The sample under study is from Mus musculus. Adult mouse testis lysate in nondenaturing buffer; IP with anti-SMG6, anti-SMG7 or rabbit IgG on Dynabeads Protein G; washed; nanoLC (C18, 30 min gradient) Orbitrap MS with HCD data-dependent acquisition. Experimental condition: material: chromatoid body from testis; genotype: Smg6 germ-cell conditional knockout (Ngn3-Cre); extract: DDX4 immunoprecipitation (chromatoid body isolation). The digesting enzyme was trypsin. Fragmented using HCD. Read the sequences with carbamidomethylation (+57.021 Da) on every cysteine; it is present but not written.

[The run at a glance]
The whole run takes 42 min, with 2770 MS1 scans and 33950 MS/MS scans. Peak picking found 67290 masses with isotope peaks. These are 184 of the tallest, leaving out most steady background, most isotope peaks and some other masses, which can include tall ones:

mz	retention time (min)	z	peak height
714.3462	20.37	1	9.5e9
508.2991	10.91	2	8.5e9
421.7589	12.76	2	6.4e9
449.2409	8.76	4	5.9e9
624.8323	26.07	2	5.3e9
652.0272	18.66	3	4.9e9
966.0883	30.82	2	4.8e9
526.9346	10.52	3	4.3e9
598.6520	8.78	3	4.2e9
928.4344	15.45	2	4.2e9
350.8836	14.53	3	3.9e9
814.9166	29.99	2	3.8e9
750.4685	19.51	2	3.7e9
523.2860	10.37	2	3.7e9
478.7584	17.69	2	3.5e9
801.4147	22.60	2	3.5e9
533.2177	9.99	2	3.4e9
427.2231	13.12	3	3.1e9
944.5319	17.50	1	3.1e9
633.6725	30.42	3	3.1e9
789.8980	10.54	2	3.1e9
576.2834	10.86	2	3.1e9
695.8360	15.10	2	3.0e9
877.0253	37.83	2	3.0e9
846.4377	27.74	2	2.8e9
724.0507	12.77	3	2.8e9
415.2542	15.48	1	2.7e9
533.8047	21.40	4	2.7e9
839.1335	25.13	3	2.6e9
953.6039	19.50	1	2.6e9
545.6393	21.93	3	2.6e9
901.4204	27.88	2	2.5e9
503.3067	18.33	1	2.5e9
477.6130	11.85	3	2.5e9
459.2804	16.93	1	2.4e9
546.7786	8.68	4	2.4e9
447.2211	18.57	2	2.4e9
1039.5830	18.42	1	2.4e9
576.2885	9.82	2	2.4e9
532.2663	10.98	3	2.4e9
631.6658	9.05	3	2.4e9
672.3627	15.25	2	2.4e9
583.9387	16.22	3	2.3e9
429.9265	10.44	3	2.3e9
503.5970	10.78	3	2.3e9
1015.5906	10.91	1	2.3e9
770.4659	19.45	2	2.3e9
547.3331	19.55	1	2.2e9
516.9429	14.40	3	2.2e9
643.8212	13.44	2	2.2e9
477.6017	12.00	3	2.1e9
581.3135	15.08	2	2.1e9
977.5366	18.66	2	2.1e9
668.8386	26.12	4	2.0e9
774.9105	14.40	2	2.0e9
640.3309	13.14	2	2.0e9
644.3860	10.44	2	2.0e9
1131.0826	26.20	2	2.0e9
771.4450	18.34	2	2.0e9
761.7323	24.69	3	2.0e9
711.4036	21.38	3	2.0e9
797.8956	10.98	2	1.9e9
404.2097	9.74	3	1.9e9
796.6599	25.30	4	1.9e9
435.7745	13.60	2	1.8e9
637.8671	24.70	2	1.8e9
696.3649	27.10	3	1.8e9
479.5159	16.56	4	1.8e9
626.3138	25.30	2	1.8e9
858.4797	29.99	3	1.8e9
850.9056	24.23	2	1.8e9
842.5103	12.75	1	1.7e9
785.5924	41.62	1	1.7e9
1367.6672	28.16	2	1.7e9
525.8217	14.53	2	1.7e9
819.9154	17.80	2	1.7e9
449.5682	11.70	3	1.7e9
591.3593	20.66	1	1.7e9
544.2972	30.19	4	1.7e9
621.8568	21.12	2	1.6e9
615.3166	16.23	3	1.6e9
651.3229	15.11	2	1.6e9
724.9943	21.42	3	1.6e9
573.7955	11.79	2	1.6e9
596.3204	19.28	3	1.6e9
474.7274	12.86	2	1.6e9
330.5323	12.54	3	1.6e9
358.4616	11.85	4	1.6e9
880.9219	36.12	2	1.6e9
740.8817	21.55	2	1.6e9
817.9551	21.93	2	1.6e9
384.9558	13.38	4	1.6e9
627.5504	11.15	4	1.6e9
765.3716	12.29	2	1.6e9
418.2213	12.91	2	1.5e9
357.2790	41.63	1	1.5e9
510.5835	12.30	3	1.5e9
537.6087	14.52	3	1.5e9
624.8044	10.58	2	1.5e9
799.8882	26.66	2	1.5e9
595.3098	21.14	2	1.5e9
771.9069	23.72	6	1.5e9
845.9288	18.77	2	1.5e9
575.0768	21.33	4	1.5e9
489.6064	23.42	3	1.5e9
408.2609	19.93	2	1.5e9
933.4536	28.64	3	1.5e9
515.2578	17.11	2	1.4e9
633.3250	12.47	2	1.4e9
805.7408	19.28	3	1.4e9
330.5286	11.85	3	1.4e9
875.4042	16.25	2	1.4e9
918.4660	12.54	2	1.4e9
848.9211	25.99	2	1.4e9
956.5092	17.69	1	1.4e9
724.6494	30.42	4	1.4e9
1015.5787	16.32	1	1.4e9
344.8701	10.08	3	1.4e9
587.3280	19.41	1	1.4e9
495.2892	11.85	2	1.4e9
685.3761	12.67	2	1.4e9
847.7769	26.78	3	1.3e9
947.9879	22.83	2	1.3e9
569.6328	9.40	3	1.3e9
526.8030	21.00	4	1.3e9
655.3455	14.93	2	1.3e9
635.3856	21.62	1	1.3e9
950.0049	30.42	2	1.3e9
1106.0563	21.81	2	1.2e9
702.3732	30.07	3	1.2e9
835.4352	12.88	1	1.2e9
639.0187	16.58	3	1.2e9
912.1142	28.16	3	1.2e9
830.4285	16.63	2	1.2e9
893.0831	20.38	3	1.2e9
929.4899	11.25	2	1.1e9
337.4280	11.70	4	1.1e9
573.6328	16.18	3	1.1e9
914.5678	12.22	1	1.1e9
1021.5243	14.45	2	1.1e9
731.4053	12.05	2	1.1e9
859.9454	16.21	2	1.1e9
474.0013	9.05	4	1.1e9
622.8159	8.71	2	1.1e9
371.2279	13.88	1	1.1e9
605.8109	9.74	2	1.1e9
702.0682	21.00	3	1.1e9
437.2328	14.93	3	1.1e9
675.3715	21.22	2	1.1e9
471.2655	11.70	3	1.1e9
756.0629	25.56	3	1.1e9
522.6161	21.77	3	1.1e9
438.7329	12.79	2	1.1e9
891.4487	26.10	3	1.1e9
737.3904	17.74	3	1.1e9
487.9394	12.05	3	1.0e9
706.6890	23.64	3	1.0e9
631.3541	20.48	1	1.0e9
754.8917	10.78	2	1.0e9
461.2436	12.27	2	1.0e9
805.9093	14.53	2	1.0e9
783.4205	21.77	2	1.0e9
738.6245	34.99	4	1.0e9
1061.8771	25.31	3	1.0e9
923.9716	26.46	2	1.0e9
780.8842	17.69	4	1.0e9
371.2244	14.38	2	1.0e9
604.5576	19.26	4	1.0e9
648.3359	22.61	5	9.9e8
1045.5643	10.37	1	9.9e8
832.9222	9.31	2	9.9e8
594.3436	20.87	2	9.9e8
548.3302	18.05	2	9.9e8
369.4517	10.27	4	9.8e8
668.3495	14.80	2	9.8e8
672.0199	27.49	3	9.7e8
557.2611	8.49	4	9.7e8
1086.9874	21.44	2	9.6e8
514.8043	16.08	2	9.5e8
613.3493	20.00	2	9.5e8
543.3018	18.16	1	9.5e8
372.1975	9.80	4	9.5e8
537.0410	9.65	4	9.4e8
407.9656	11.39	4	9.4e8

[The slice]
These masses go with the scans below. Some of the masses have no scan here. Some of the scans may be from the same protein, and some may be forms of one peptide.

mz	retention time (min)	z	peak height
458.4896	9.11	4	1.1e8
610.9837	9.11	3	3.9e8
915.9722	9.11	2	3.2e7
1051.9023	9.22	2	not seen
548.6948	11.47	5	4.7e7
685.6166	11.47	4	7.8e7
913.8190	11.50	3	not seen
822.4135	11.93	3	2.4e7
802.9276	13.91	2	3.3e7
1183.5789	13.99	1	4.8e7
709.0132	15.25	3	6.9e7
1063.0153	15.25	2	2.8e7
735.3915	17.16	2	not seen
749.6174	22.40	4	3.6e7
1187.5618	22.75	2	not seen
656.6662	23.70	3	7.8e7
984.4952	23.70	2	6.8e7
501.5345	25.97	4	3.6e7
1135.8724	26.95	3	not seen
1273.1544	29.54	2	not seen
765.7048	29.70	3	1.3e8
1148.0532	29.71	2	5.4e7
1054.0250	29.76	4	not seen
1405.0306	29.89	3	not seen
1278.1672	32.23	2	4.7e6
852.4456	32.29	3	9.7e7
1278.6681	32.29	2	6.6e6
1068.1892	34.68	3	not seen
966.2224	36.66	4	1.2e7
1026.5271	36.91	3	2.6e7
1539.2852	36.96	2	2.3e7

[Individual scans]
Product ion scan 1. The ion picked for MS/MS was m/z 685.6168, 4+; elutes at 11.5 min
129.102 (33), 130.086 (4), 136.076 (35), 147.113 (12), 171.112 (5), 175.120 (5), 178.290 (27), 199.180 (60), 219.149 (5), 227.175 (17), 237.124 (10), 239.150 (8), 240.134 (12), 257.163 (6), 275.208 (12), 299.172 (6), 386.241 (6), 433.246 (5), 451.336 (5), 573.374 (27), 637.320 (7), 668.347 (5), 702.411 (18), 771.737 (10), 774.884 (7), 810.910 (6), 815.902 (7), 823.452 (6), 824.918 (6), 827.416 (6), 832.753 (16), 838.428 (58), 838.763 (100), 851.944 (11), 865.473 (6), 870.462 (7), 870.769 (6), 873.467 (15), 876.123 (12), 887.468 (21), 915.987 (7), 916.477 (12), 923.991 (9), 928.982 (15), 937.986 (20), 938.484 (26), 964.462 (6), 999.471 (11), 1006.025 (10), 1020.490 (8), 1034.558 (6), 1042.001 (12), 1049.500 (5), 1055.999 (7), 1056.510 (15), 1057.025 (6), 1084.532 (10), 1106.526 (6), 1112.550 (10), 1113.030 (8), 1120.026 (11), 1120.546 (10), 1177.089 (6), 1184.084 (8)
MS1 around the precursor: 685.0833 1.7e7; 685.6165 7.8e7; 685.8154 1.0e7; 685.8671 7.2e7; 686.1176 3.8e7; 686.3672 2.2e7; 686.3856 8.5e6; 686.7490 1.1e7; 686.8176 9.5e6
Putative IDs: {"LIAEGTAPRRPQPEEGATYEGIQKK": "99%"}
Ions assigned: 129.102 y1-H2O; 130.086 y1-NH3; 136.076 immonium Y; 147.113 y1; 171.112 int. GI; 199.180 a2; 227.175 b2; 257.163 int. QK; 275.208 y2; 299.172 int. GIQ; 386.241 y3-NH3; 433.246 y7 2+; 573.374 y5; 702.411 y6; 771.737 y21 3+; 823.452 b15 2+; 838.428 y23 3+; 838.763 y23 3+ iso1; 851.944 b16 2+; 865.473 y7; 876.123 y24 3+; 887.468 b17 2+; 915.987 y16 2+; 928.982 b18-H2O 2+; 937.986 b18 2+; 938.484 b18 2+ iso1; 1112.550 b21 2+

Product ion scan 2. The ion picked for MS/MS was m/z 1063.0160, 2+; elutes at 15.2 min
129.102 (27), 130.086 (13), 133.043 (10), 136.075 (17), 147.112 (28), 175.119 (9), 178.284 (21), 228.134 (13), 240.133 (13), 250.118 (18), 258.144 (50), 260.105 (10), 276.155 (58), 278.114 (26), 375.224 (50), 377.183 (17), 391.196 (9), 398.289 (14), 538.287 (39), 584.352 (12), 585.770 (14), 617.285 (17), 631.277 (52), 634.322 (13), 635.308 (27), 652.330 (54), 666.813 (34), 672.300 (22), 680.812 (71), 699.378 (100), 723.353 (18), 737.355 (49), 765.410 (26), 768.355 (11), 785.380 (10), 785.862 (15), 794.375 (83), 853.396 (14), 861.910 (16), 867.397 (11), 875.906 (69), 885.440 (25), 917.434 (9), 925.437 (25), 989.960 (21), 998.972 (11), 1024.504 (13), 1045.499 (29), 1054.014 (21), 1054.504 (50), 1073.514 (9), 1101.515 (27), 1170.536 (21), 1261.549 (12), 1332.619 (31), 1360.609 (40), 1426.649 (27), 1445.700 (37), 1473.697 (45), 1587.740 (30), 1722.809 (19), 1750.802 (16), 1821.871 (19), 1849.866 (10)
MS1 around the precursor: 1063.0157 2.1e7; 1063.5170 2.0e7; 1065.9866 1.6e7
Putative IDs: {"KLRGEDGESECVINYVEK": "99%"}
Ions assigned: 129.102 y1-H2O; 130.086 y1-NH3; 133.043 immonium C(cam); 136.075 immonium Y; 147.112 y1; 228.134 int. IN; 250.118 int. NY-CO; 258.144 y2-H2O; 260.105 int. CV; 276.155 y2; 278.114 int. NY; 375.224 y3; 377.183 int. NYV; 391.196 int. INY; 398.289 b3; 538.287 y4; 584.352 b5; 631.277 b11 2+; 634.322 y5-H2O; 635.308 y5-NH3; 652.330 y5; 672.300 b12-NH3 2+; 680.812 b12 2+; 699.378 b6; 737.355 b13 2+; 765.410 y6; 785.862 b14-NH3 2+; 794.375 b14 2+; 867.397 b15-NH3 2+; 875.906 b15 2+; 885.440 b8; 925.437 b16 2+; 989.960 b17 2+; 998.972 y17 2+; 1024.504 y8; 1054.014 precursor-H2O 2+; 1054.504 precursor-NH3 2+; 1073.514 a10; 1101.515 b10; 1261.549 b11; 1332.619 a12; 1360.609 b12; 1426.649 y12; 1445.700 a13; 1473.697 b13; 1587.740 b14; 1722.809 a15; 1750.802 b15; 1821.871 a16; 1849.866 b16

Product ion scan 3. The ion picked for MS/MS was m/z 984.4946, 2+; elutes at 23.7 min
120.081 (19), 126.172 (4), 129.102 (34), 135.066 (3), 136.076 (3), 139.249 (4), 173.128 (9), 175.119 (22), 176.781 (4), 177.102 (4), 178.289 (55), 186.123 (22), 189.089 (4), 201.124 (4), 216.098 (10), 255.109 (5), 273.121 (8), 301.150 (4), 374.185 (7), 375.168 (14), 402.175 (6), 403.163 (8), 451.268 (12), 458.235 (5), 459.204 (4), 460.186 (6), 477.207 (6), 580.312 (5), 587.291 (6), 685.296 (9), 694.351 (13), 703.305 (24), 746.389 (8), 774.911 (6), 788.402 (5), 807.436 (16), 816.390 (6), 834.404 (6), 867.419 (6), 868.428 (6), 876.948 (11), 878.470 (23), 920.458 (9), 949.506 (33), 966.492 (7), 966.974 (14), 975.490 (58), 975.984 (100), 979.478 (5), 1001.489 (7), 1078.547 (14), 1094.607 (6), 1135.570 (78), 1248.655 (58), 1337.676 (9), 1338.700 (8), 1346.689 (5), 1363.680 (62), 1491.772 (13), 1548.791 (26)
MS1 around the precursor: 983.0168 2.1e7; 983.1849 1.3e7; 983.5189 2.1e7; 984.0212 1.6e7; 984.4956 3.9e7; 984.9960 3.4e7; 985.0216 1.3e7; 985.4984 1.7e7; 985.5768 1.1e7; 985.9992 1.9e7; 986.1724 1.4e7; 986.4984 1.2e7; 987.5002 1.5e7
Putative IDs: {"QSGFGKDLGEAALNEYLR": "99%"}
Ions assigned: 120.081 immonium F; 136.076 immonium Y; 175.119 y1; 186.123 int. GK; 216.098 b2; 255.109 b3-H2O; 273.121 b3; 301.150 int. GKD; 402.175 b4-H2O; 403.163 b4-NH3; 451.268 y3; 459.204 b5-H2O; 460.186 b5-NH3; 477.207 b5; 580.312 y4; 587.291 b6-H2O; 694.351 y5; 703.305 b7-NH3; 746.389 y13 2+; 774.911 y14 2+; 807.436 y6; 816.390 b8-NH3; 868.428 y16-NH3 2+; 876.948 y16 2+; 878.470 y7; 920.458 y17 2+; 949.506 y8; 975.490 precursor-H2O 2+; 975.984 precursor-NH3 2+; 1078.547 y9; 1135.570 y10; 1248.655 y11; 1363.680 y12; 1491.772 y13; 1548.791 y14

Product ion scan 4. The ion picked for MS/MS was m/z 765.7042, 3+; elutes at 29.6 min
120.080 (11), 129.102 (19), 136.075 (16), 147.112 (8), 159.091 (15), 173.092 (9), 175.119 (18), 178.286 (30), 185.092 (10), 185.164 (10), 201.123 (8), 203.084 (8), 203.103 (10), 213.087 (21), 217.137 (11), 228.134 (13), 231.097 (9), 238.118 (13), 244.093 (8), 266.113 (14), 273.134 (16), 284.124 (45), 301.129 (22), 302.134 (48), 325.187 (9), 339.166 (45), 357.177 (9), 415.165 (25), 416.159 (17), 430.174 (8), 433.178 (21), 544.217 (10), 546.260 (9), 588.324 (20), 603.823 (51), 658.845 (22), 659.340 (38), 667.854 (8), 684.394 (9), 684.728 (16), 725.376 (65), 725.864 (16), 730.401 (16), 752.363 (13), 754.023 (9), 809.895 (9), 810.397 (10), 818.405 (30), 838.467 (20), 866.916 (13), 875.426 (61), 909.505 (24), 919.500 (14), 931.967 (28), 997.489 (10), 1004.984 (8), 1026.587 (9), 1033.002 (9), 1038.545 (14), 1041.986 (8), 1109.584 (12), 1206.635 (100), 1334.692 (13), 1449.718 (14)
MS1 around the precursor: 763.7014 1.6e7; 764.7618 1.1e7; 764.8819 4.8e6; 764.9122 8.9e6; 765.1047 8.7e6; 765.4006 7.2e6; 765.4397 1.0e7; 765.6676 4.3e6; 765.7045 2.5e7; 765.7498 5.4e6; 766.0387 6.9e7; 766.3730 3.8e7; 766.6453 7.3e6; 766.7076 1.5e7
Putative IDs: {"ETAMINWDQPAEAIHNWIR": "99%"}
Ions assigned: 159.091 immonium W; 173.092 int. TA; 175.119 y1; 203.084 int. AM; 203.103 a2; 213.087 b2-H2O; 228.134 int. IN; 231.097 b2; 244.093 int. DQ; 273.134 int. NW-CO; 284.124 b3-H2O; 301.129 int. NW; 302.134 b3; 415.165 b4-H2O; 416.159 int. NWD; 430.174 int. WDQ; 433.178 b4; 544.217 int. NWDQ; 546.260 b5; 588.324 y4; 603.823 y10 2+; 658.845 y11-H2O 2+; 659.340 y11-NH3 2+; 667.854 y11 2+; 725.376 y5; 809.895 y13-NH3 2+; 810.397 y13-NH3 2+ iso1; 818.405 y13 2+; 838.467 y6; 866.916 y14-NH3 2+; 875.426 y14 2+; 909.505 y7; 931.967 y15 2+; 997.489 y16 2+; 1033.002 y17 2+; 1038.545 y8; 1109.584 y9; 1206.635 y10; 1334.692 y11; 1449.718 y12

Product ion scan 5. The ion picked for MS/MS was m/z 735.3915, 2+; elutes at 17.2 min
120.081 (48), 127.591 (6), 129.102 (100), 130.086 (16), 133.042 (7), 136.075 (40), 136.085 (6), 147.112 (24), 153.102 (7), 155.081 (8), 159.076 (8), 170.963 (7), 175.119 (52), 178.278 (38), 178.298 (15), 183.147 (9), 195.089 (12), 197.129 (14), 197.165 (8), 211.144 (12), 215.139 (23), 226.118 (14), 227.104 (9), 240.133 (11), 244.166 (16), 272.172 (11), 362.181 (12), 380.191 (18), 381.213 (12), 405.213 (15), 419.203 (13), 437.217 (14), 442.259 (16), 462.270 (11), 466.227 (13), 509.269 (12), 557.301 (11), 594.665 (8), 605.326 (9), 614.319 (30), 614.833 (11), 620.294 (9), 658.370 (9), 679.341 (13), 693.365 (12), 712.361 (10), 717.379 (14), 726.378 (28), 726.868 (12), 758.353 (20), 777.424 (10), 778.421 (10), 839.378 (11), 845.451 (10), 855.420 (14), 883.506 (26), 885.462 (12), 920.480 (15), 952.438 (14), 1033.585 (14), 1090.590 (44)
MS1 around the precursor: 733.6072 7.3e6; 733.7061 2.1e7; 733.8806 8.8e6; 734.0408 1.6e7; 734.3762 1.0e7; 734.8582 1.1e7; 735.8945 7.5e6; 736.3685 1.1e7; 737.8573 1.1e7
Putative IDs: {"ELHGIQVLNSTMK": "99%"}
Ions assigned: 129.102 y1-H2O; 130.086 y1-NH3; 147.112 y1; 215.139 a2; 362.181 b3-H2O; 380.191 b3; 419.203 b4-H2O; 437.217 b4; 466.227 y4; 605.326 y11-H2O 2+; 614.319 y11 2+; 693.365 y6; 726.378 precursor-H2O 2+; 726.868 precursor-NH3 2+; 777.424 b7; 920.480 y8; 1033.585 y9; 1090.590 y10

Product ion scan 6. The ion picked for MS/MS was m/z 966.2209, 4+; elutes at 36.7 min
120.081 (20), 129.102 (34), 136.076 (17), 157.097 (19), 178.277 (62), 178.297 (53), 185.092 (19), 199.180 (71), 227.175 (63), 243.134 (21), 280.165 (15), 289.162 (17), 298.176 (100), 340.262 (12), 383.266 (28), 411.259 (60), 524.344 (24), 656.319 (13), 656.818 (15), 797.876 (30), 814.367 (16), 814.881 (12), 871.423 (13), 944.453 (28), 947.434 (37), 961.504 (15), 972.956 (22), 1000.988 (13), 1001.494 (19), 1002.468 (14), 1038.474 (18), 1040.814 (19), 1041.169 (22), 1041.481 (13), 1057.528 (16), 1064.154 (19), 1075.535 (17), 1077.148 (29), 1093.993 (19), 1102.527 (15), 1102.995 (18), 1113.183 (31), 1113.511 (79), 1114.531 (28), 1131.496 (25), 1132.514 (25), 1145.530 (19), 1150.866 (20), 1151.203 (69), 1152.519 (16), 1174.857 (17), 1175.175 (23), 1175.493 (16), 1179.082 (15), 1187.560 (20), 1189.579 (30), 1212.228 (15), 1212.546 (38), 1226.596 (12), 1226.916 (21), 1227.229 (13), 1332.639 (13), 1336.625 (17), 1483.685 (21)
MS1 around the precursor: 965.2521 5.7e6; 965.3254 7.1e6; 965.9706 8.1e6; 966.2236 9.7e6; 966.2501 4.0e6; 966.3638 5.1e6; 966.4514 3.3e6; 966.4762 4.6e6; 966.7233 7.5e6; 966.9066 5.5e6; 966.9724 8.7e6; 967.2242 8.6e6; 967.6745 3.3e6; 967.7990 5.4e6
Putative IDs: {"SPLIIFADCDLNKAVQMGMSSVFFNKGENCIAAGR picked at isotope +1": "85%", "something else": "15%"}
Ions assigned: 120.081 immonium F; 157.097 a2; 185.092 b2; 280.165 b3-H2O; 298.176 b3; 383.266 a4; 411.259 b4; 524.344 b5; 944.453 y17 2+; 947.434 y9; 972.956 y18 2+; 1038.474 y19 2+; 1057.528 y10-H2O; 1064.154 y29 3+; 1075.535 y10; 1093.993 y20-NH3 2+; 1102.527 y20 2+; 1113.183 y30 3+; 1113.511 y30 3+ iso1; 1114.531 b10-H2O; 1132.514 b10; 1150.866 y31 3+; 1151.203 y31 3+ iso1; 1187.560 y22 2+; 1189.579 y11; 1336.625 y12; 1483.685 y13

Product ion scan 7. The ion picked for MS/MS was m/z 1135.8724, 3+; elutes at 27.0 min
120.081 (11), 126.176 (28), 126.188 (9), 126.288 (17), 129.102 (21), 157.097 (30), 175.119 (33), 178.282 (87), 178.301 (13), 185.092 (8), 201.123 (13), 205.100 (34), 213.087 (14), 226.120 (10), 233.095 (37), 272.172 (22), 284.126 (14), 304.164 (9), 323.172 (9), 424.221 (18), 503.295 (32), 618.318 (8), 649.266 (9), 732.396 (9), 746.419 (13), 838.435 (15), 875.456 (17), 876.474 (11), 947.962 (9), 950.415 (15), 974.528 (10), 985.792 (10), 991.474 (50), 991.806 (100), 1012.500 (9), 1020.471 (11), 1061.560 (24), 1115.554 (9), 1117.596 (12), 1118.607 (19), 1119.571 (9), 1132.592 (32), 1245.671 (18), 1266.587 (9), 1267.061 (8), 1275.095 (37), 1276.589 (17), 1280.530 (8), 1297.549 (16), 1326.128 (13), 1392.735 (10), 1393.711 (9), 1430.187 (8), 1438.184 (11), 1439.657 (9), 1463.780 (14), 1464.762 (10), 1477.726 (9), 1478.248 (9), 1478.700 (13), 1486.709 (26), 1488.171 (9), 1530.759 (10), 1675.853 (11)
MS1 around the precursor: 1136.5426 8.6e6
Putative IDs: {"TMISPPQTPENADEMSPDAFLASVEKDAKER picked at isotope +1": "99%"}
Ions assigned: 120.081 immonium F; 175.119 y1; 205.100 a2; 233.095 b2; 284.126 int. PDA; 304.164 y2; 323.172 int. PPQ; 424.221 int. PPQT; 503.295 y4; 618.318 y5; 732.396 y13 2+; 746.419 y6; 838.435 y15 2+; 875.456 y7; 974.528 y8; 1061.560 y9; 1115.554 y10-NH3; 1132.592 y10; 1245.671 y11; 1266.587 y23-NH3 2+; 1275.095 y23 2+; 1392.735 y12; 1438.184 y26 2+; 1463.780 y13; 1486.709 y27 2+; 1675.853 y15

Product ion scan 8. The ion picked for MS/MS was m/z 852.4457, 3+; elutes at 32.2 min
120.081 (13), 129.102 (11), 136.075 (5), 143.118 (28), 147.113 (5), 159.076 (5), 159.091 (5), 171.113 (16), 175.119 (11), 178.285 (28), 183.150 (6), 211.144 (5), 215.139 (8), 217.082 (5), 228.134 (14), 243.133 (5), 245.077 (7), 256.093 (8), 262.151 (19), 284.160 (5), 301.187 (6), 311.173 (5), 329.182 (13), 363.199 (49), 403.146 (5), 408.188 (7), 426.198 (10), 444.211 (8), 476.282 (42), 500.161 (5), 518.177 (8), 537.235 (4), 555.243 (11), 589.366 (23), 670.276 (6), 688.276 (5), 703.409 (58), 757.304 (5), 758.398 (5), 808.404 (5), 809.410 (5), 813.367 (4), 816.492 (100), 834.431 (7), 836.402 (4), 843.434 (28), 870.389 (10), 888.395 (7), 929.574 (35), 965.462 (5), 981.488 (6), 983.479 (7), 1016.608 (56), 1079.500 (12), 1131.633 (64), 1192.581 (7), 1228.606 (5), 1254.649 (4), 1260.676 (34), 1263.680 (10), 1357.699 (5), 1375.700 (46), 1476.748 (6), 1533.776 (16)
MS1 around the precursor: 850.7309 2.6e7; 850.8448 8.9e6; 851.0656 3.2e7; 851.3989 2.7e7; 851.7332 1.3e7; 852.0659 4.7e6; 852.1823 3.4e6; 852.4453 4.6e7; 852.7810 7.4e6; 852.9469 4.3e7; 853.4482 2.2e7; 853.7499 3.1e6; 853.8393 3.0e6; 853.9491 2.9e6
Putative IDs: {"KLTLQMPYQLFIGGEFVDAEGAK": "60%", "ISRVEFTFPDFVTEGARDLISR": "5%", "something else": "35%"}
Ions assigned under the best match: 120.081 immonium F; 129.102 y1-H2O; 136.075 immonium Y; 147.113 y1; 836.402 y8; 965.462 y9; 1079.500 y11; 1192.581 y12

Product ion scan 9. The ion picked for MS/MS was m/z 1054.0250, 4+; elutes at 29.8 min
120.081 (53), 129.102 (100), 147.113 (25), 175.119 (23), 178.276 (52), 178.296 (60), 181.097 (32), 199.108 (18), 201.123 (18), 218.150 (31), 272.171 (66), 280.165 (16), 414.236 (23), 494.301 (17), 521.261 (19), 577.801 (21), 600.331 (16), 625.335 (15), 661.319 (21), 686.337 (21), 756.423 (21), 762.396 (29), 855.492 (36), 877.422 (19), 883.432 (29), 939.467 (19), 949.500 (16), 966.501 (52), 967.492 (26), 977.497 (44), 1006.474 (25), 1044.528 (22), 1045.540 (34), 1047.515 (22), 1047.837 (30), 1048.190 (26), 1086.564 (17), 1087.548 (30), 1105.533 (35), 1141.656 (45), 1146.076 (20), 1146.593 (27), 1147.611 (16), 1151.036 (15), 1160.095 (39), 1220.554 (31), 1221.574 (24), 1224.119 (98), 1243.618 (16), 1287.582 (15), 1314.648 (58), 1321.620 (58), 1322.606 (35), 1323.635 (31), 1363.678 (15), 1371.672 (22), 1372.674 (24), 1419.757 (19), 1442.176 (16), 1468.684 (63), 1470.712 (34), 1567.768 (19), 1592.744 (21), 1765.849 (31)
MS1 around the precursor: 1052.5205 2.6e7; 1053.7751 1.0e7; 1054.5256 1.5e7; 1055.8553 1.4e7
Putative IDs: {"GVKEGATLVCGGNQVPRPGFFFQPTVFTDVEDHMYIAK picked at isotope +1": "99%"}
Ions assigned: 120.081 immonium F; 129.102 a2; 147.113 y1; 199.108 b4-NH3 2+; 201.123 y2-NH3; 218.150 y2; 414.236 b4; 494.301 y4; 625.335 y5; 661.319 y11 2+; 686.337 b14 2+; 756.423 b8; 762.396 y6; 855.492 b9; 877.422 y7; 883.432 y15 2+; 1006.474 y8; 1047.515 y27 3+; 1086.564 b21 2+; 1105.533 y9; 1160.095 b22 2+; 1220.554 y10; 1224.119 b23 2+; 1243.618 b13; 1314.648 b25-NH3 2+; 1321.620 y11; 1363.678 b26-H2O 2+; 1371.672 b14; 1372.674 b14 iso1; 1468.684 y12; 1470.712 b15; 1567.768 b16; 1765.849 y15

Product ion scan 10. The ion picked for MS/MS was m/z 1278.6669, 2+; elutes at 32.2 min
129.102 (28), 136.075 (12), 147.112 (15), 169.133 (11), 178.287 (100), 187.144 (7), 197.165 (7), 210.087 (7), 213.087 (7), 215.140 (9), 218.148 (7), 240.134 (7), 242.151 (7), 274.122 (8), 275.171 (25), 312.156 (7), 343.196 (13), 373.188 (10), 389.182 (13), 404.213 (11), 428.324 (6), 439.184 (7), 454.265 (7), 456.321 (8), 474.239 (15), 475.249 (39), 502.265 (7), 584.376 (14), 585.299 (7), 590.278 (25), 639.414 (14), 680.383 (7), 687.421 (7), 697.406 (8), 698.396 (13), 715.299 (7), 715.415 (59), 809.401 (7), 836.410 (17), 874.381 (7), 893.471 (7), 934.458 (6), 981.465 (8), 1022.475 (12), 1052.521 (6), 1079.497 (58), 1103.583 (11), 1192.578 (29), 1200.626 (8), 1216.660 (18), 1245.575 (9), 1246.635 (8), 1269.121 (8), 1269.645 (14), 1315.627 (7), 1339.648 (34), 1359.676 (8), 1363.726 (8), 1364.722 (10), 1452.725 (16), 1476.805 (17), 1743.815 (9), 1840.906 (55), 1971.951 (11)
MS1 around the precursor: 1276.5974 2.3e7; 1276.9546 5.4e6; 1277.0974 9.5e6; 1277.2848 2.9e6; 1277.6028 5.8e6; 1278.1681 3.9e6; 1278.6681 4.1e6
Putative IDs: {"KLTLQMPYQLFIGGEFVDAEGAK picked at isotope +1": "99%"}
Ions assigned: 129.102 y1-H2O; 136.075 immonium Y; 147.112 y1; 187.144 int. LT-CO; 215.140 int. LT; 218.148 y2; 242.151 int. LQ; 275.171 y3; 343.196 int. TLQ; 373.188 int. LQM; 389.182 int. PYQ; 404.213 y4; 428.324 a4; 456.321 b4; 474.239 int. TLQM; 475.249 y5; 502.265 int. PYQL; 584.376 b5; 590.278 y6; 687.421 a6; 697.406 b6-H2O; 698.396 b6-NH3; 715.415 b6; 836.410 y8; 1022.475 y10; 1079.497 y11; 1103.583 b9; 1192.578 y12; 1216.660 b10; 1269.645 precursor-NH3 2+; 1339.648 y13; 1363.726 b11; 1364.722 b11 iso1; 1452.725 y14; 1476.805 b12; 1840.906 y17; 1971.951 y18

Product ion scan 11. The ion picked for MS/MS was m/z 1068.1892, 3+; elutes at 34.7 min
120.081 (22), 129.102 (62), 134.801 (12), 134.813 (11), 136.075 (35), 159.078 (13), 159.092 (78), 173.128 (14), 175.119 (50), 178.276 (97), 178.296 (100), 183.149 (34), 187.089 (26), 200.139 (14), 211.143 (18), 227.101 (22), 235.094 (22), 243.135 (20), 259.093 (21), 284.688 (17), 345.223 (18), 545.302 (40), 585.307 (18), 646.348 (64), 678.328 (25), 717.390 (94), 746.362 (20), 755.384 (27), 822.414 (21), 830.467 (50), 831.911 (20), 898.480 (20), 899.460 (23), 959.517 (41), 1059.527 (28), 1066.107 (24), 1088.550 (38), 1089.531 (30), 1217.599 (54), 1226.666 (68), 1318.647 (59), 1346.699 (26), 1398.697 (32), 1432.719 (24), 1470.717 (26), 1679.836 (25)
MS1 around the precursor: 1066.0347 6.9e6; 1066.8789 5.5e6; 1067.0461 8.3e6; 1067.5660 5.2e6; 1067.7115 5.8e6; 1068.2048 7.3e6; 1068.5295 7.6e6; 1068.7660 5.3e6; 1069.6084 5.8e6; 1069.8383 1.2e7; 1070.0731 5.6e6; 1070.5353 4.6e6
Putative IDs: {"MMPASQFFKGSASSALELTEEELATAEAVR picked at isotope +1": "90%"}
Ions assigned: 120.081 immonium F; 175.119 y1; 235.094 a2; 345.223 y3; 545.302 y5; 646.348 y6; 678.328 int. PASQFF; 717.390 y7; 830.467 y8; 959.517 y9; 1088.550 y10; 1217.599 y11; 1318.647 y12

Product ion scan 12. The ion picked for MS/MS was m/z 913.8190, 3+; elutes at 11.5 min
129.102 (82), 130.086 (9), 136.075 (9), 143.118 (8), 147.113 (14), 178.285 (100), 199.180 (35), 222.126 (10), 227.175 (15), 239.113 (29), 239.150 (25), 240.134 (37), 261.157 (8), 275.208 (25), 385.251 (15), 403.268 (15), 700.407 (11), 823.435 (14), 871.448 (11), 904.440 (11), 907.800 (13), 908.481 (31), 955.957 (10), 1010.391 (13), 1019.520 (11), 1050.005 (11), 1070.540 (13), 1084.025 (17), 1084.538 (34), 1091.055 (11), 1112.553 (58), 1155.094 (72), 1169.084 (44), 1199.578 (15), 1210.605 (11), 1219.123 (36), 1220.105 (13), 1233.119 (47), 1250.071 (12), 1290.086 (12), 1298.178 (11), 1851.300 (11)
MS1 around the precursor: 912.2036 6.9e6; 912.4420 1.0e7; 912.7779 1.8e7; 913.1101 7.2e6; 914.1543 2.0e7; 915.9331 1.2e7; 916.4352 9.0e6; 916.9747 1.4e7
Same neutral mass as scan 1, in a different charge state and at about the same time. Recurring here: that scan's b2, b15 2+, b21 2+, y1 and y2.
Putative IDs: {"LIAEGTAPRRPQPEEGATYEGIQKK": "90%"}
Ions assigned: 129.102 y1-H2O; 130.086 y1-NH3; 136.075 immonium Y; 147.113 y1; 199.180 a2; 227.175 b2; 275.208 y2; 403.268 y3; 823.435 b15 2+; 1019.520 b19 2+; 1112.553 b21 2+; 1169.084 b22 2+; 1233.119 b23 2+

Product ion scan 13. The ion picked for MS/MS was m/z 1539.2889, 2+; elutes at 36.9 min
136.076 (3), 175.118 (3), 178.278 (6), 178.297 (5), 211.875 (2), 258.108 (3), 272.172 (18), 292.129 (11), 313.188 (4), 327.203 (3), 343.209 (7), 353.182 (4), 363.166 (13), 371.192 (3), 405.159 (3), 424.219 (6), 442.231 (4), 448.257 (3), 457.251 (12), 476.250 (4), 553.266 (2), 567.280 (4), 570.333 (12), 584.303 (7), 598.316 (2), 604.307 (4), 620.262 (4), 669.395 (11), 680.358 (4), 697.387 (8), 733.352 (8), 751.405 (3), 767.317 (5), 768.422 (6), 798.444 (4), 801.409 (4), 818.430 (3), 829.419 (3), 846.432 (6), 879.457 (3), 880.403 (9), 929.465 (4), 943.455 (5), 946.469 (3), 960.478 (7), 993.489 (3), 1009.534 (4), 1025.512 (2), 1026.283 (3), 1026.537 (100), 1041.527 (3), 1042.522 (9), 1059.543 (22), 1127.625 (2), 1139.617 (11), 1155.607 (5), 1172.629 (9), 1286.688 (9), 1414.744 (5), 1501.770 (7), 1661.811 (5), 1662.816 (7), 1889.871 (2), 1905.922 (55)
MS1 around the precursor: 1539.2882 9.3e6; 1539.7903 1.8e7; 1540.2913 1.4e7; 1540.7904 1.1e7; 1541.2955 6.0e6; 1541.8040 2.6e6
Putative IDs: {"YQALGAELNVLPFCSQFIPMEVINAPR": "99%"}
Ions assigned: 136.076 immonium Y; 175.118 y1; 258.108 int. GAE; 272.172 y2; 292.129 b2; 313.188 int. QAL; 327.203 int. LNV; 343.209 y3; 363.166 b3; 371.192 int. LGAE; 405.159 int. PFC; 448.257 a4; 457.251 y4; 476.250 b4; 570.333 y5; 604.307 b6; 669.395 y6; 733.352 b7; 767.317 int. PFCSQF; 798.444 y7; 846.432 b8; 943.455 b9-NH3; 960.478 b9; 1026.537 y9; 1041.527 b10-H2O; 1042.522 b10-NH3; 1059.543 b10; 1139.617 y10; 1155.607 b11-NH3; 1172.629 b11; 1286.688 y11; 1414.744 y12; 1501.770 y13; 1661.811 y14; 1662.816 y14 iso1; 1905.922 y16

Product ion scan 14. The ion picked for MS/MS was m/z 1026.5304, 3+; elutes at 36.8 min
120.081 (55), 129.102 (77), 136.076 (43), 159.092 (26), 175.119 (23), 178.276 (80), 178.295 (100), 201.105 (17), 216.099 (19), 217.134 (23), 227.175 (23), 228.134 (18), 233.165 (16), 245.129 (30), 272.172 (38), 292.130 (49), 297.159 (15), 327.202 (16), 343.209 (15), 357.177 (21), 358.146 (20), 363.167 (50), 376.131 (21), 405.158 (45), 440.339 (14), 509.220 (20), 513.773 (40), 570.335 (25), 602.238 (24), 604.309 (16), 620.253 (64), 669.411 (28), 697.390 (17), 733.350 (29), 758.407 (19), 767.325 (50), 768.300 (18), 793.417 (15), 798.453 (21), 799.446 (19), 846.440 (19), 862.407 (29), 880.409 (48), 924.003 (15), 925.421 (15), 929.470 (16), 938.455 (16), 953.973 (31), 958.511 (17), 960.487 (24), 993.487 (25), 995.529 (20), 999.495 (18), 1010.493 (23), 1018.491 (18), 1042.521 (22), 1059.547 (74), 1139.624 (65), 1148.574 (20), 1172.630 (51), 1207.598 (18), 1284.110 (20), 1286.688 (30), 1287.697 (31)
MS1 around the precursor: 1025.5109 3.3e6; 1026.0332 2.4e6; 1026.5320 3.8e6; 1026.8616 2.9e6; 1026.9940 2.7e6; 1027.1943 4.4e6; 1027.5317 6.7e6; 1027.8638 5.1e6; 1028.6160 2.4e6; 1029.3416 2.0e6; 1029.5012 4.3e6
The same neutral mass as scan 13, at another charge and at about the same time. The peaks in common include scan 13's y1, y2, y3, y5, y6, y7, y10 and y11.
Putative IDs: {"YQALGAELNVLPFCSQFIPMEVINAPR": "99%"}
Ions assigned: 120.081 immonium F; 136.076 immonium Y; 175.119 y1; 272.172 y2; 292.130 b2; 327.202 int. LNV; 343.209 y3; 357.177 int. ELN; 358.146 int. PME; 363.167 b3; 376.131 int. CSQ; 405.158 int. PFC; 513.773 y9 2+; 570.335 y5; 604.309 b6; 620.253 int. PFCSQ; 669.411 y6; 733.350 b7; 798.453 y7; 846.440 b8; 960.487 b9; 1042.521 b10-NH3; 1059.547 b10; 1139.624 y10; 1172.630 b11; 1286.688 y11; 1287.697 y11 iso1

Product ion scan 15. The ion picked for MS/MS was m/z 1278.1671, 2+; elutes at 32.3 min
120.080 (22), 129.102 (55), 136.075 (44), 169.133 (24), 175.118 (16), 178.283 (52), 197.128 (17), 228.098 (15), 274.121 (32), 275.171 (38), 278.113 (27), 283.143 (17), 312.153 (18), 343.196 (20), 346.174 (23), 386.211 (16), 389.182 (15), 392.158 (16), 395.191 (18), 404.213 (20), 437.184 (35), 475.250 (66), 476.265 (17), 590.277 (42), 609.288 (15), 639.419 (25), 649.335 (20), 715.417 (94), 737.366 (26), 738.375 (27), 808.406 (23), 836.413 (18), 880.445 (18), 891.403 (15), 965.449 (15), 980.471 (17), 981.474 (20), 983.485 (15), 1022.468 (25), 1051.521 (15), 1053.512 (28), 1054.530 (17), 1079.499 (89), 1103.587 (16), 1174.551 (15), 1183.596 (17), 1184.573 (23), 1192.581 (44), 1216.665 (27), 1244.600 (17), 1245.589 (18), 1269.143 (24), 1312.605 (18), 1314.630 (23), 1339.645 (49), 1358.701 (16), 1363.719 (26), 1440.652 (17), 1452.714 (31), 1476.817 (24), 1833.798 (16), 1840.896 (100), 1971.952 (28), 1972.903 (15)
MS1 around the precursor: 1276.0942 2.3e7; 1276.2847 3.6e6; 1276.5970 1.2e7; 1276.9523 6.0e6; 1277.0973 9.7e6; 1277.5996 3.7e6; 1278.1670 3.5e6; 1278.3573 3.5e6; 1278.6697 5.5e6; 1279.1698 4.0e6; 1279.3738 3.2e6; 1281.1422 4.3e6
Putative IDs: {"KLTLQMPYQLFIGGEFVDAEGAK": "99%"}
Ions assigned: 120.080 immonium F; 129.102 y1-H2O; 136.075 immonium Y; 275.171 y3; 343.196 int. TLQ; 389.182 int. PYQ; 404.213 y4; 475.250 y5; 590.277 y6; 649.335 int. PYQLF; 715.417 b6; 836.413 y8; 965.449 y9; 1022.468 y10; 1079.499 y11; 1103.587 b9; 1174.551 y12-H2O; 1192.581 y12; 1216.665 b10; 1269.143 precursor-H2O 2+; 1339.645 y13; 1363.719 b11; 1452.714 y14; 1476.817 b12; 1840.896 y17; 1971.952 y18

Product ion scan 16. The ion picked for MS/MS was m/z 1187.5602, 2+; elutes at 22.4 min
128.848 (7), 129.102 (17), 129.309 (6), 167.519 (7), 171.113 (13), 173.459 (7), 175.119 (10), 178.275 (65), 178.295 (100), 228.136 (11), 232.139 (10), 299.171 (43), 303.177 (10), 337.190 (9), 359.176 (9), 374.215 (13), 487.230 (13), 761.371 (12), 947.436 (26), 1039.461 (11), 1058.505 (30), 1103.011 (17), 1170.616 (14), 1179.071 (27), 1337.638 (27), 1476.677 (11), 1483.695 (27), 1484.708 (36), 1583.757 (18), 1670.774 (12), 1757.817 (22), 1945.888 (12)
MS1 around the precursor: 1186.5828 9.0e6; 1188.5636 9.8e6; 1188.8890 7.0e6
Putative IDs: {"AVQMGMSSVFFNKGENCIAAGR": "99%"}
Ions assigned: 171.113 b2; 175.119 y1; 232.139 y2; 299.171 b3; 303.177 y3; 359.176 int. VQM; 374.215 y4; 487.230 b5; 761.371 y7; 947.436 y9; 1058.505 y10-NH3; 1483.695 y13; 1484.708 b14

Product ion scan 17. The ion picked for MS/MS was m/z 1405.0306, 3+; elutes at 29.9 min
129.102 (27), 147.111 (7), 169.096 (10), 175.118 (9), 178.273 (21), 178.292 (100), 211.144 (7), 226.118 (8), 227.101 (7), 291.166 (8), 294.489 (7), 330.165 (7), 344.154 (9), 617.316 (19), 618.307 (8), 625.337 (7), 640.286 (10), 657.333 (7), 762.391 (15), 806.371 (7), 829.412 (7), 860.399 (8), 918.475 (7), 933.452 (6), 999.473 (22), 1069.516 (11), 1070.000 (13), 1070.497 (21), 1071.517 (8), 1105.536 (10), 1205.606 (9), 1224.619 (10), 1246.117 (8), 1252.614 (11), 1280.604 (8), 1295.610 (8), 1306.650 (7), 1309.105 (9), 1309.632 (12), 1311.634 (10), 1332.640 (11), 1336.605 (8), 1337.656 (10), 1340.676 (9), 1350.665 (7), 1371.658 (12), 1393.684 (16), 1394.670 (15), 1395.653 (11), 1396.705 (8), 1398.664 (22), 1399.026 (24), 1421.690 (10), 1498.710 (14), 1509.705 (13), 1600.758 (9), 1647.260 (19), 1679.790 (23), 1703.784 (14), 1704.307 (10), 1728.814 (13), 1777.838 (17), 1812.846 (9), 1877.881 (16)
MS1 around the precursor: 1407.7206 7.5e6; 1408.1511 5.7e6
Putative IDs: {"GVKEGATLVCGGNQVPRPGFFFQPTVFTDVEDHMYIAK picked at isotope +1": "60%", "something else": "40%"}
Ions assigned: 129.102 a2; 147.111 y1; 625.337 y5; 762.391 y6; 860.399 y7-NH3; 1105.536 y9; 1371.658 b14; 1728.814 y30 2+

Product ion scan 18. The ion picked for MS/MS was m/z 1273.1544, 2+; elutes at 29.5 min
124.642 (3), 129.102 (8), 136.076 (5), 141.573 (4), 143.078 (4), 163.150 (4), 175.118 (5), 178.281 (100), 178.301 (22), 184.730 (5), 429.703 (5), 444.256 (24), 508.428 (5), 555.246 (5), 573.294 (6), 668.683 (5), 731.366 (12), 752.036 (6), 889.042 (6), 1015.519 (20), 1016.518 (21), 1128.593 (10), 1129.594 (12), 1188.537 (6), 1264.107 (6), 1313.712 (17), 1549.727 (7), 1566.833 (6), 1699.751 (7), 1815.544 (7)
Putative IDs: {"ITSPSALCQCIALLGNISAEPTAR picked at isotope +2": "90%"}
Ions assigned: 175.118 y1; 444.256 y4; 573.294 y5; 731.366 y7; 1015.519 y10; 1016.518 y10 iso1; 1128.593 y11; 1129.594 y11 iso1

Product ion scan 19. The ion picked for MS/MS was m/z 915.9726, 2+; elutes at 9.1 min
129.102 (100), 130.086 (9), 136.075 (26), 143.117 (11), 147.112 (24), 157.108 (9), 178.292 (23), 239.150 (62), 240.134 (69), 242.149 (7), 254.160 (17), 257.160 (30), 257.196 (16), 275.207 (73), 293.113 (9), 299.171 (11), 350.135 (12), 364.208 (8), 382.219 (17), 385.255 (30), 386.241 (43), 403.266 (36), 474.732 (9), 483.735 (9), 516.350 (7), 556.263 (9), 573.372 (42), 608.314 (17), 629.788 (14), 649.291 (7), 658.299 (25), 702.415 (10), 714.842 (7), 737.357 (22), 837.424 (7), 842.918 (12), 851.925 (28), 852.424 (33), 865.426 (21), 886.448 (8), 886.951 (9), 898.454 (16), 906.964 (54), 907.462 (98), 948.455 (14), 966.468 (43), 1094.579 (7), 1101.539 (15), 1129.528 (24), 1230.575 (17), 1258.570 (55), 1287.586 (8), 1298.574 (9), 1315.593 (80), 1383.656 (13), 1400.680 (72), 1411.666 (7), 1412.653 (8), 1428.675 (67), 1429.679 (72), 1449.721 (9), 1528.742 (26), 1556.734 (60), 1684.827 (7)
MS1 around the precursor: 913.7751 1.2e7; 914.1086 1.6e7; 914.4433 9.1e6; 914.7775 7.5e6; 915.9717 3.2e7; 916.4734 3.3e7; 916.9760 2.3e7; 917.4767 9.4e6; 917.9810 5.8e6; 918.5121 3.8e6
Relative to scan 12, the neutral mass is about 908.50 Da lighter. The peaks in common include scan 12's y1, y2 and y3. Moved by the same mass, divided by the ion's charge: that scan's b21 2+ to 658.299 (b12 2+ here), b22 2+ to 714.842 (b13 2+ here).
Putative IDs: {"RPQPEEGATYEGIQKK": "99%"}
Ions assigned: 129.102 y1-H2O; 130.086 y1-NH3; 136.075 immonium Y; 147.112 y1; 242.149 int. IQ; 254.160 b2; 257.160 int. QK; 257.196 y2-H2O; 275.207 y2; 293.113 int. YE; 299.171 int. GIQ; 350.135 int. YEG; 364.208 b3-H2O; 382.219 b3; 385.255 y3-H2O; 386.241 y3-NH3; 403.266 y3; 474.732 b9-H2O 2+; 483.735 b9 2+; 516.350 y4; 556.263 b10-H2O 2+; 573.372 y5; 608.314 b5; 629.788 b11 2+; 649.291 b12-H2O 2+; 658.299 b12 2+; 702.415 y6; 714.842 b13 2+; 737.357 b6; 842.918 b15 2+; 906.964 precursor-H2O 2+; 907.462 precursor-NH3 2+; 948.455 b9-H2O; 966.468 b9; 1094.579 y10; 1129.528 b10; 1230.575 a11; 1258.570 b11; 1298.574 b12-NH3; 1315.593 b12; 1400.680 a13; 1428.675 b13; 1429.679 b13 iso1; 1449.721 y13; 1528.742 a14; 1556.734 b14; 1684.827 b15

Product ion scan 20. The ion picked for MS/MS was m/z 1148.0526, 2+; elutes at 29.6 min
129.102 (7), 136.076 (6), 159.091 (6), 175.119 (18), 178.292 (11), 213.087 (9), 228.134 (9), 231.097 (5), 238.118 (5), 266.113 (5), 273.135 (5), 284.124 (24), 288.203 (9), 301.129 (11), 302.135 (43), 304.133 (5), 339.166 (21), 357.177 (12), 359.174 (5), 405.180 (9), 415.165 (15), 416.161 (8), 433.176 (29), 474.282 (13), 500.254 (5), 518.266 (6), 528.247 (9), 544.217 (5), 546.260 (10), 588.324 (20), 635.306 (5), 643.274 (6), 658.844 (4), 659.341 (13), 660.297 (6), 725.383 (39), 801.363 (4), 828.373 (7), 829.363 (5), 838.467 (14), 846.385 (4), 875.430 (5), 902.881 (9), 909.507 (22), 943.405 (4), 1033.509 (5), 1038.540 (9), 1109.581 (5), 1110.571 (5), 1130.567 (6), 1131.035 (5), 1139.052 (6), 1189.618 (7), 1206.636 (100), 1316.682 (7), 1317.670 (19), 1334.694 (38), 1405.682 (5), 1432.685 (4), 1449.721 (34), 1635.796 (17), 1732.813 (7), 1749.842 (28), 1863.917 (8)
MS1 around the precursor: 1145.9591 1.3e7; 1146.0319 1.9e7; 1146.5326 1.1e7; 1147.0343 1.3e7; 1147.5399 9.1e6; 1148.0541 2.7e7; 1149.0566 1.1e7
The same neutral mass as scan 4, in a different charge state and at about the same time. The peaks in common include that scan's y6, y7, y8, y9, y10, y11, y12 and y14 2+.
Putative IDs: {"ETAMINWDQPAEAIHNWIR": "99%"}
Ions assigned: 159.091 immonium W; 175.119 y1; 213.087 b2-H2O; 228.134 int. IN; 231.097 b2; 273.135 int. NW-CO; 284.124 b3-H2O; 288.203 y2; 301.129 int. NW; 302.135 b3; 304.133 int. TAM; 359.174 int. MIN; 405.180 a4; 415.165 b4-H2O; 433.176 b4; 474.282 y3; 518.266 a5; 528.247 b5-H2O; 544.217 int. NWDQ; 546.260 b5; 588.324 y4; 643.274 b6-NH3; 658.844 y11-H2O 2+; 659.341 y11-NH3 2+; 660.297 b6; 725.383 y5; 828.373 b7-H2O; 838.467 y6; 846.385 b7; 875.430 y14 2+; 909.507 y7; 943.405 b8-H2O; 1038.540 y8; 1109.581 y9; 1139.052 precursor-H2O 2+; 1189.618 y10-NH3; 1206.636 y10; 1316.682 y11-H2O; 1317.670 y11-NH3; 1334.694 y11; 1432.685 y12-NH3; 1449.721 y12; 1635.796 y13; 1732.813 y14-NH3; 1749.842 y14

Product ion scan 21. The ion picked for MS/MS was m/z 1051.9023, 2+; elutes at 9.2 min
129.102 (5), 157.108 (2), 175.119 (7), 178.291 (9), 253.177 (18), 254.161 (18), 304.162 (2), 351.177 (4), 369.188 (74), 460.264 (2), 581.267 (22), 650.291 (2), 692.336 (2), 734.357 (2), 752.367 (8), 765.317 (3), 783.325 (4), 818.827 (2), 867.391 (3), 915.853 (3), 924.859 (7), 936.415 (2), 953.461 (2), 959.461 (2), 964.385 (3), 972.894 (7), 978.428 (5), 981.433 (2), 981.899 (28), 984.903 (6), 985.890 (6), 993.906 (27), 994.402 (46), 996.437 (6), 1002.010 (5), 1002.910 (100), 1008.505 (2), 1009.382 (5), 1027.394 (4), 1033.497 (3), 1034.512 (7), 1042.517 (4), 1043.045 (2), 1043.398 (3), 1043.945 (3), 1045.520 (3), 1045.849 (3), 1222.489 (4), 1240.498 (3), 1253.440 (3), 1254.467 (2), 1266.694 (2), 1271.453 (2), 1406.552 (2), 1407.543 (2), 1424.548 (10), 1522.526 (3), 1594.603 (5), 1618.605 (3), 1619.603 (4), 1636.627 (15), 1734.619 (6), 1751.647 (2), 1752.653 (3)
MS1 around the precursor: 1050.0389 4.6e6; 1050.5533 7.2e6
Putative IDs: no confident match

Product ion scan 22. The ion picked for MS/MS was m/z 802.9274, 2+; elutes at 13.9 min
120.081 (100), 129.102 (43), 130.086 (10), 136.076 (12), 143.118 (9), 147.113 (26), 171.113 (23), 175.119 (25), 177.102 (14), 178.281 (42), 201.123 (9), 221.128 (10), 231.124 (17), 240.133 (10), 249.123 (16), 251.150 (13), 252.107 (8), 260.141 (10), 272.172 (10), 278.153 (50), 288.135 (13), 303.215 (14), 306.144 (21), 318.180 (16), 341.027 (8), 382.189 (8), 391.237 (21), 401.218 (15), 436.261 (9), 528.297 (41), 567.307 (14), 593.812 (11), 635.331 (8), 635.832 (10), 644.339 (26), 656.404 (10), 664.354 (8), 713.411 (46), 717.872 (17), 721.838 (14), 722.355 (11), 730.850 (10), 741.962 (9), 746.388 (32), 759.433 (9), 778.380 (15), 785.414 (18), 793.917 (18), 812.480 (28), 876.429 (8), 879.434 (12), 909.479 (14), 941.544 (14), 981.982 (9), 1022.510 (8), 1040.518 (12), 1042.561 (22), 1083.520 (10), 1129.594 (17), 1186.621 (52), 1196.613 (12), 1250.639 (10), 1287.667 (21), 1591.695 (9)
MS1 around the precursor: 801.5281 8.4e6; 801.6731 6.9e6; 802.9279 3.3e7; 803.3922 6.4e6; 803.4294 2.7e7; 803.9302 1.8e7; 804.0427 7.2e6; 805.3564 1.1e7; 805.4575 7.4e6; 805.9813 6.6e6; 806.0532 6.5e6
Putative IDs: {"IGFTGSTEVGKHIMK": "99%"}
Ions assigned: 120.081 immonium F; 129.102 y1-H2O; 130.086 y1-NH3; 143.118 a2; 147.113 y1; 171.113 b2; 221.128 int. FT-CO; 249.123 int. FT; 251.150 int. HI; 260.141 y2-H2O; 278.153 y2; 288.135 int. GFT-H2O; 306.144 int. GFT; 318.180 b3; 382.189 int. HIM; 391.237 y3; 401.218 b4-H2O; 528.297 y4; 593.812 y11 2+; 635.331 y12-H2O 2+; 635.832 y12-NH3 2+; 644.339 y12 2+; 664.354 b13 2+; 713.411 y6; 717.872 y13 2+; 746.388 y14 2+; 793.917 precursor-H2O 2+; 812.480 y7; 1042.561 y9; 1129.594 y10; 1186.621 y11; 1196.613 b12-H2O; 1287.667 y12

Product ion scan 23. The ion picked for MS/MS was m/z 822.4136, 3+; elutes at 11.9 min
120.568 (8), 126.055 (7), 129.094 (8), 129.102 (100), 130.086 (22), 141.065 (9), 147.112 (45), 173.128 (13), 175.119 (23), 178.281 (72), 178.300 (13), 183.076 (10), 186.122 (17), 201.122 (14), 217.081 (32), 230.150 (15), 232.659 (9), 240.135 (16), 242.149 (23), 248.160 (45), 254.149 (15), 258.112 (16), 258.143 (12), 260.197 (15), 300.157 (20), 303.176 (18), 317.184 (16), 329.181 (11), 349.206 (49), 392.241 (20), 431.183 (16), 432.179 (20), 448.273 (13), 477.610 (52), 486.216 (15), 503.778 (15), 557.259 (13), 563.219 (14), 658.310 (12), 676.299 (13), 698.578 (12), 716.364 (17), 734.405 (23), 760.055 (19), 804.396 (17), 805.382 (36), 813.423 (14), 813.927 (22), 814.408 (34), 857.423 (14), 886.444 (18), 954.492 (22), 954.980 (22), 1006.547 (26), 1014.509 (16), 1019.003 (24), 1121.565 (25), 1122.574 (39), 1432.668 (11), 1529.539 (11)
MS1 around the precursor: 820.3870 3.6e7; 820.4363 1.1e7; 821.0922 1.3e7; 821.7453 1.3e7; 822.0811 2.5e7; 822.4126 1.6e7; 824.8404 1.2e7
Putative IDs: {"ADLQEKEAQESLDSGKNTAVTTK picked at isotope +2": "85%", "ADLQEKEAQ(deam)ESLDSGKNTAVTTK picked at isotope +1": "5%"}
Ions assigned under the best match: 129.102 y1-H2O; 130.086 y1-NH3; 147.112 y1; 230.150 y2-H2O; 248.160 y2; 300.157 b3; 329.181 int. KEA; 349.206 y3; 448.273 y4; 486.216 int. DLQE; 503.778 y10 2+; 557.259 b5; 734.405 y7; 814.408 b7; 1006.547 y10; 1121.565 y11; 1122.574 y11 iso1

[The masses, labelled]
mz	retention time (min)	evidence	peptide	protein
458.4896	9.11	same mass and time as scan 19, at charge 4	RPQPEEGATYEGIQKK	Aldh1l1
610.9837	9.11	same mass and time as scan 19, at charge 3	RPQPEEGATYEGIQKK	Aldh1l1
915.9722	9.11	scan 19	RPQPEEGATYEGIQKK	Aldh1l1
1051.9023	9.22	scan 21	unknown	-
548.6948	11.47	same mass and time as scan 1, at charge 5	LIAEGTAPRRPQPEEGATYEGIQKK	Aldh1l1
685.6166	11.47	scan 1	LIAEGTAPRRPQPEEGATYEGIQKK	Aldh1l1
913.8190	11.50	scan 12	LIAEGTAPRRPQPEEGATYEGIQKK	Aldh1l1
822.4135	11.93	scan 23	ADLQEKEAQESLDSGKNTAVTTK picked at isotope +2	Ttc12
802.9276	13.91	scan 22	IGFTGSTEVGKHIMK	Aldh1l1
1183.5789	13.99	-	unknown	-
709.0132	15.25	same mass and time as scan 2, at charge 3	KLRGEDGESECVINYVEK	Aldh1l1
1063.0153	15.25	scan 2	KLRGEDGESECVINYVEK	Aldh1l1
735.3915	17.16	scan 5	ELHGIQVLNSTMK	Ttc12
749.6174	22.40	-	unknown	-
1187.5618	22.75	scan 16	AVQMGMSSVFFNKGENCIAAGR	Aldh1l1
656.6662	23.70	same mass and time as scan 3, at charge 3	QSGFGKDLGEAALNEYLR	Aldh1l1
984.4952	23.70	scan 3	QSGFGKDLGEAALNEYLR	Aldh1l1
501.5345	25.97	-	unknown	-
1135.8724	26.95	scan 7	TMISPPQTPENADEMSPDAFLASVEKDAKER picked at isotope +1	Ttc12
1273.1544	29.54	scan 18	ITSPSALCQCIALLGNISAEPTAR picked at isotope +2	Ttc12
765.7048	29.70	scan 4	ETAMINWDQPAEAIHNWIR	Aldh1l1
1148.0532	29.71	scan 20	ETAMINWDQPAEAIHNWIR	Aldh1l1
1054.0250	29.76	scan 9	GVKEGATLVCGGNQVPRPGFFFQPTVFTDVEDHMYIAK picked at isotope +1	Aldh1l1
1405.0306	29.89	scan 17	GVKEGATLVCGGNQVPRPGFFFQPTVFTDVEDHMYIAK picked at isotope +1 (uncertain)	Aldh1l1, if the peptide is right
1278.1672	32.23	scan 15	KLTLQMPYQLFIGGEFVDAEGAK	Aldh1l1
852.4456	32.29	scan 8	KLTLQMPYQLFIGGEFVDAEGAK (uncertain)	Aldh1l1, if the peptide is right
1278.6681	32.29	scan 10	KLTLQMPYQLFIGGEFVDAEGAK picked at isotope +1	Aldh1l1
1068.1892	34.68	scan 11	MMPASQFFKGSASSALELTEEELATAEAVR picked at isotope +1	Aldh1l1
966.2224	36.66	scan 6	SPLIIFADCDLNKAVQMGMSSVFFNKGENCIAAGR picked at isotope +1	Aldh1l1
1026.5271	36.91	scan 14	YQALGAELNVLPFCSQFIPMEVINAPR	Aldh1l1
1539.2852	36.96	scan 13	YQALGAELNVLPFCSQFIPMEVINAPR	Aldh1l1

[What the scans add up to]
- Scans 1, 2, 3, 4, 6, 9, 10, 11, 12, 13, 14, 15, 16, 19, 20 and 22: 12 peptides of Cytosolic 10-formyltetrahydrofolate dehydrogenase (Aldh1l1, Q8R0Y6). These scans cover residues 73-99, 182-225, 299-328, 394-411, 415-437, 646-660, 678-712, 765-802 and 877-894 of its 902 residues. Scans 8 and 17 may belong here too.
- Scans 5, 7, 18 and 23: 4 peptides of Tetratricopeptide repeat protein 12 (Ttc12, Q8BW49). These scans cover residues 64-94, 223-245, 441-464 and 687-699 of its 704 residues.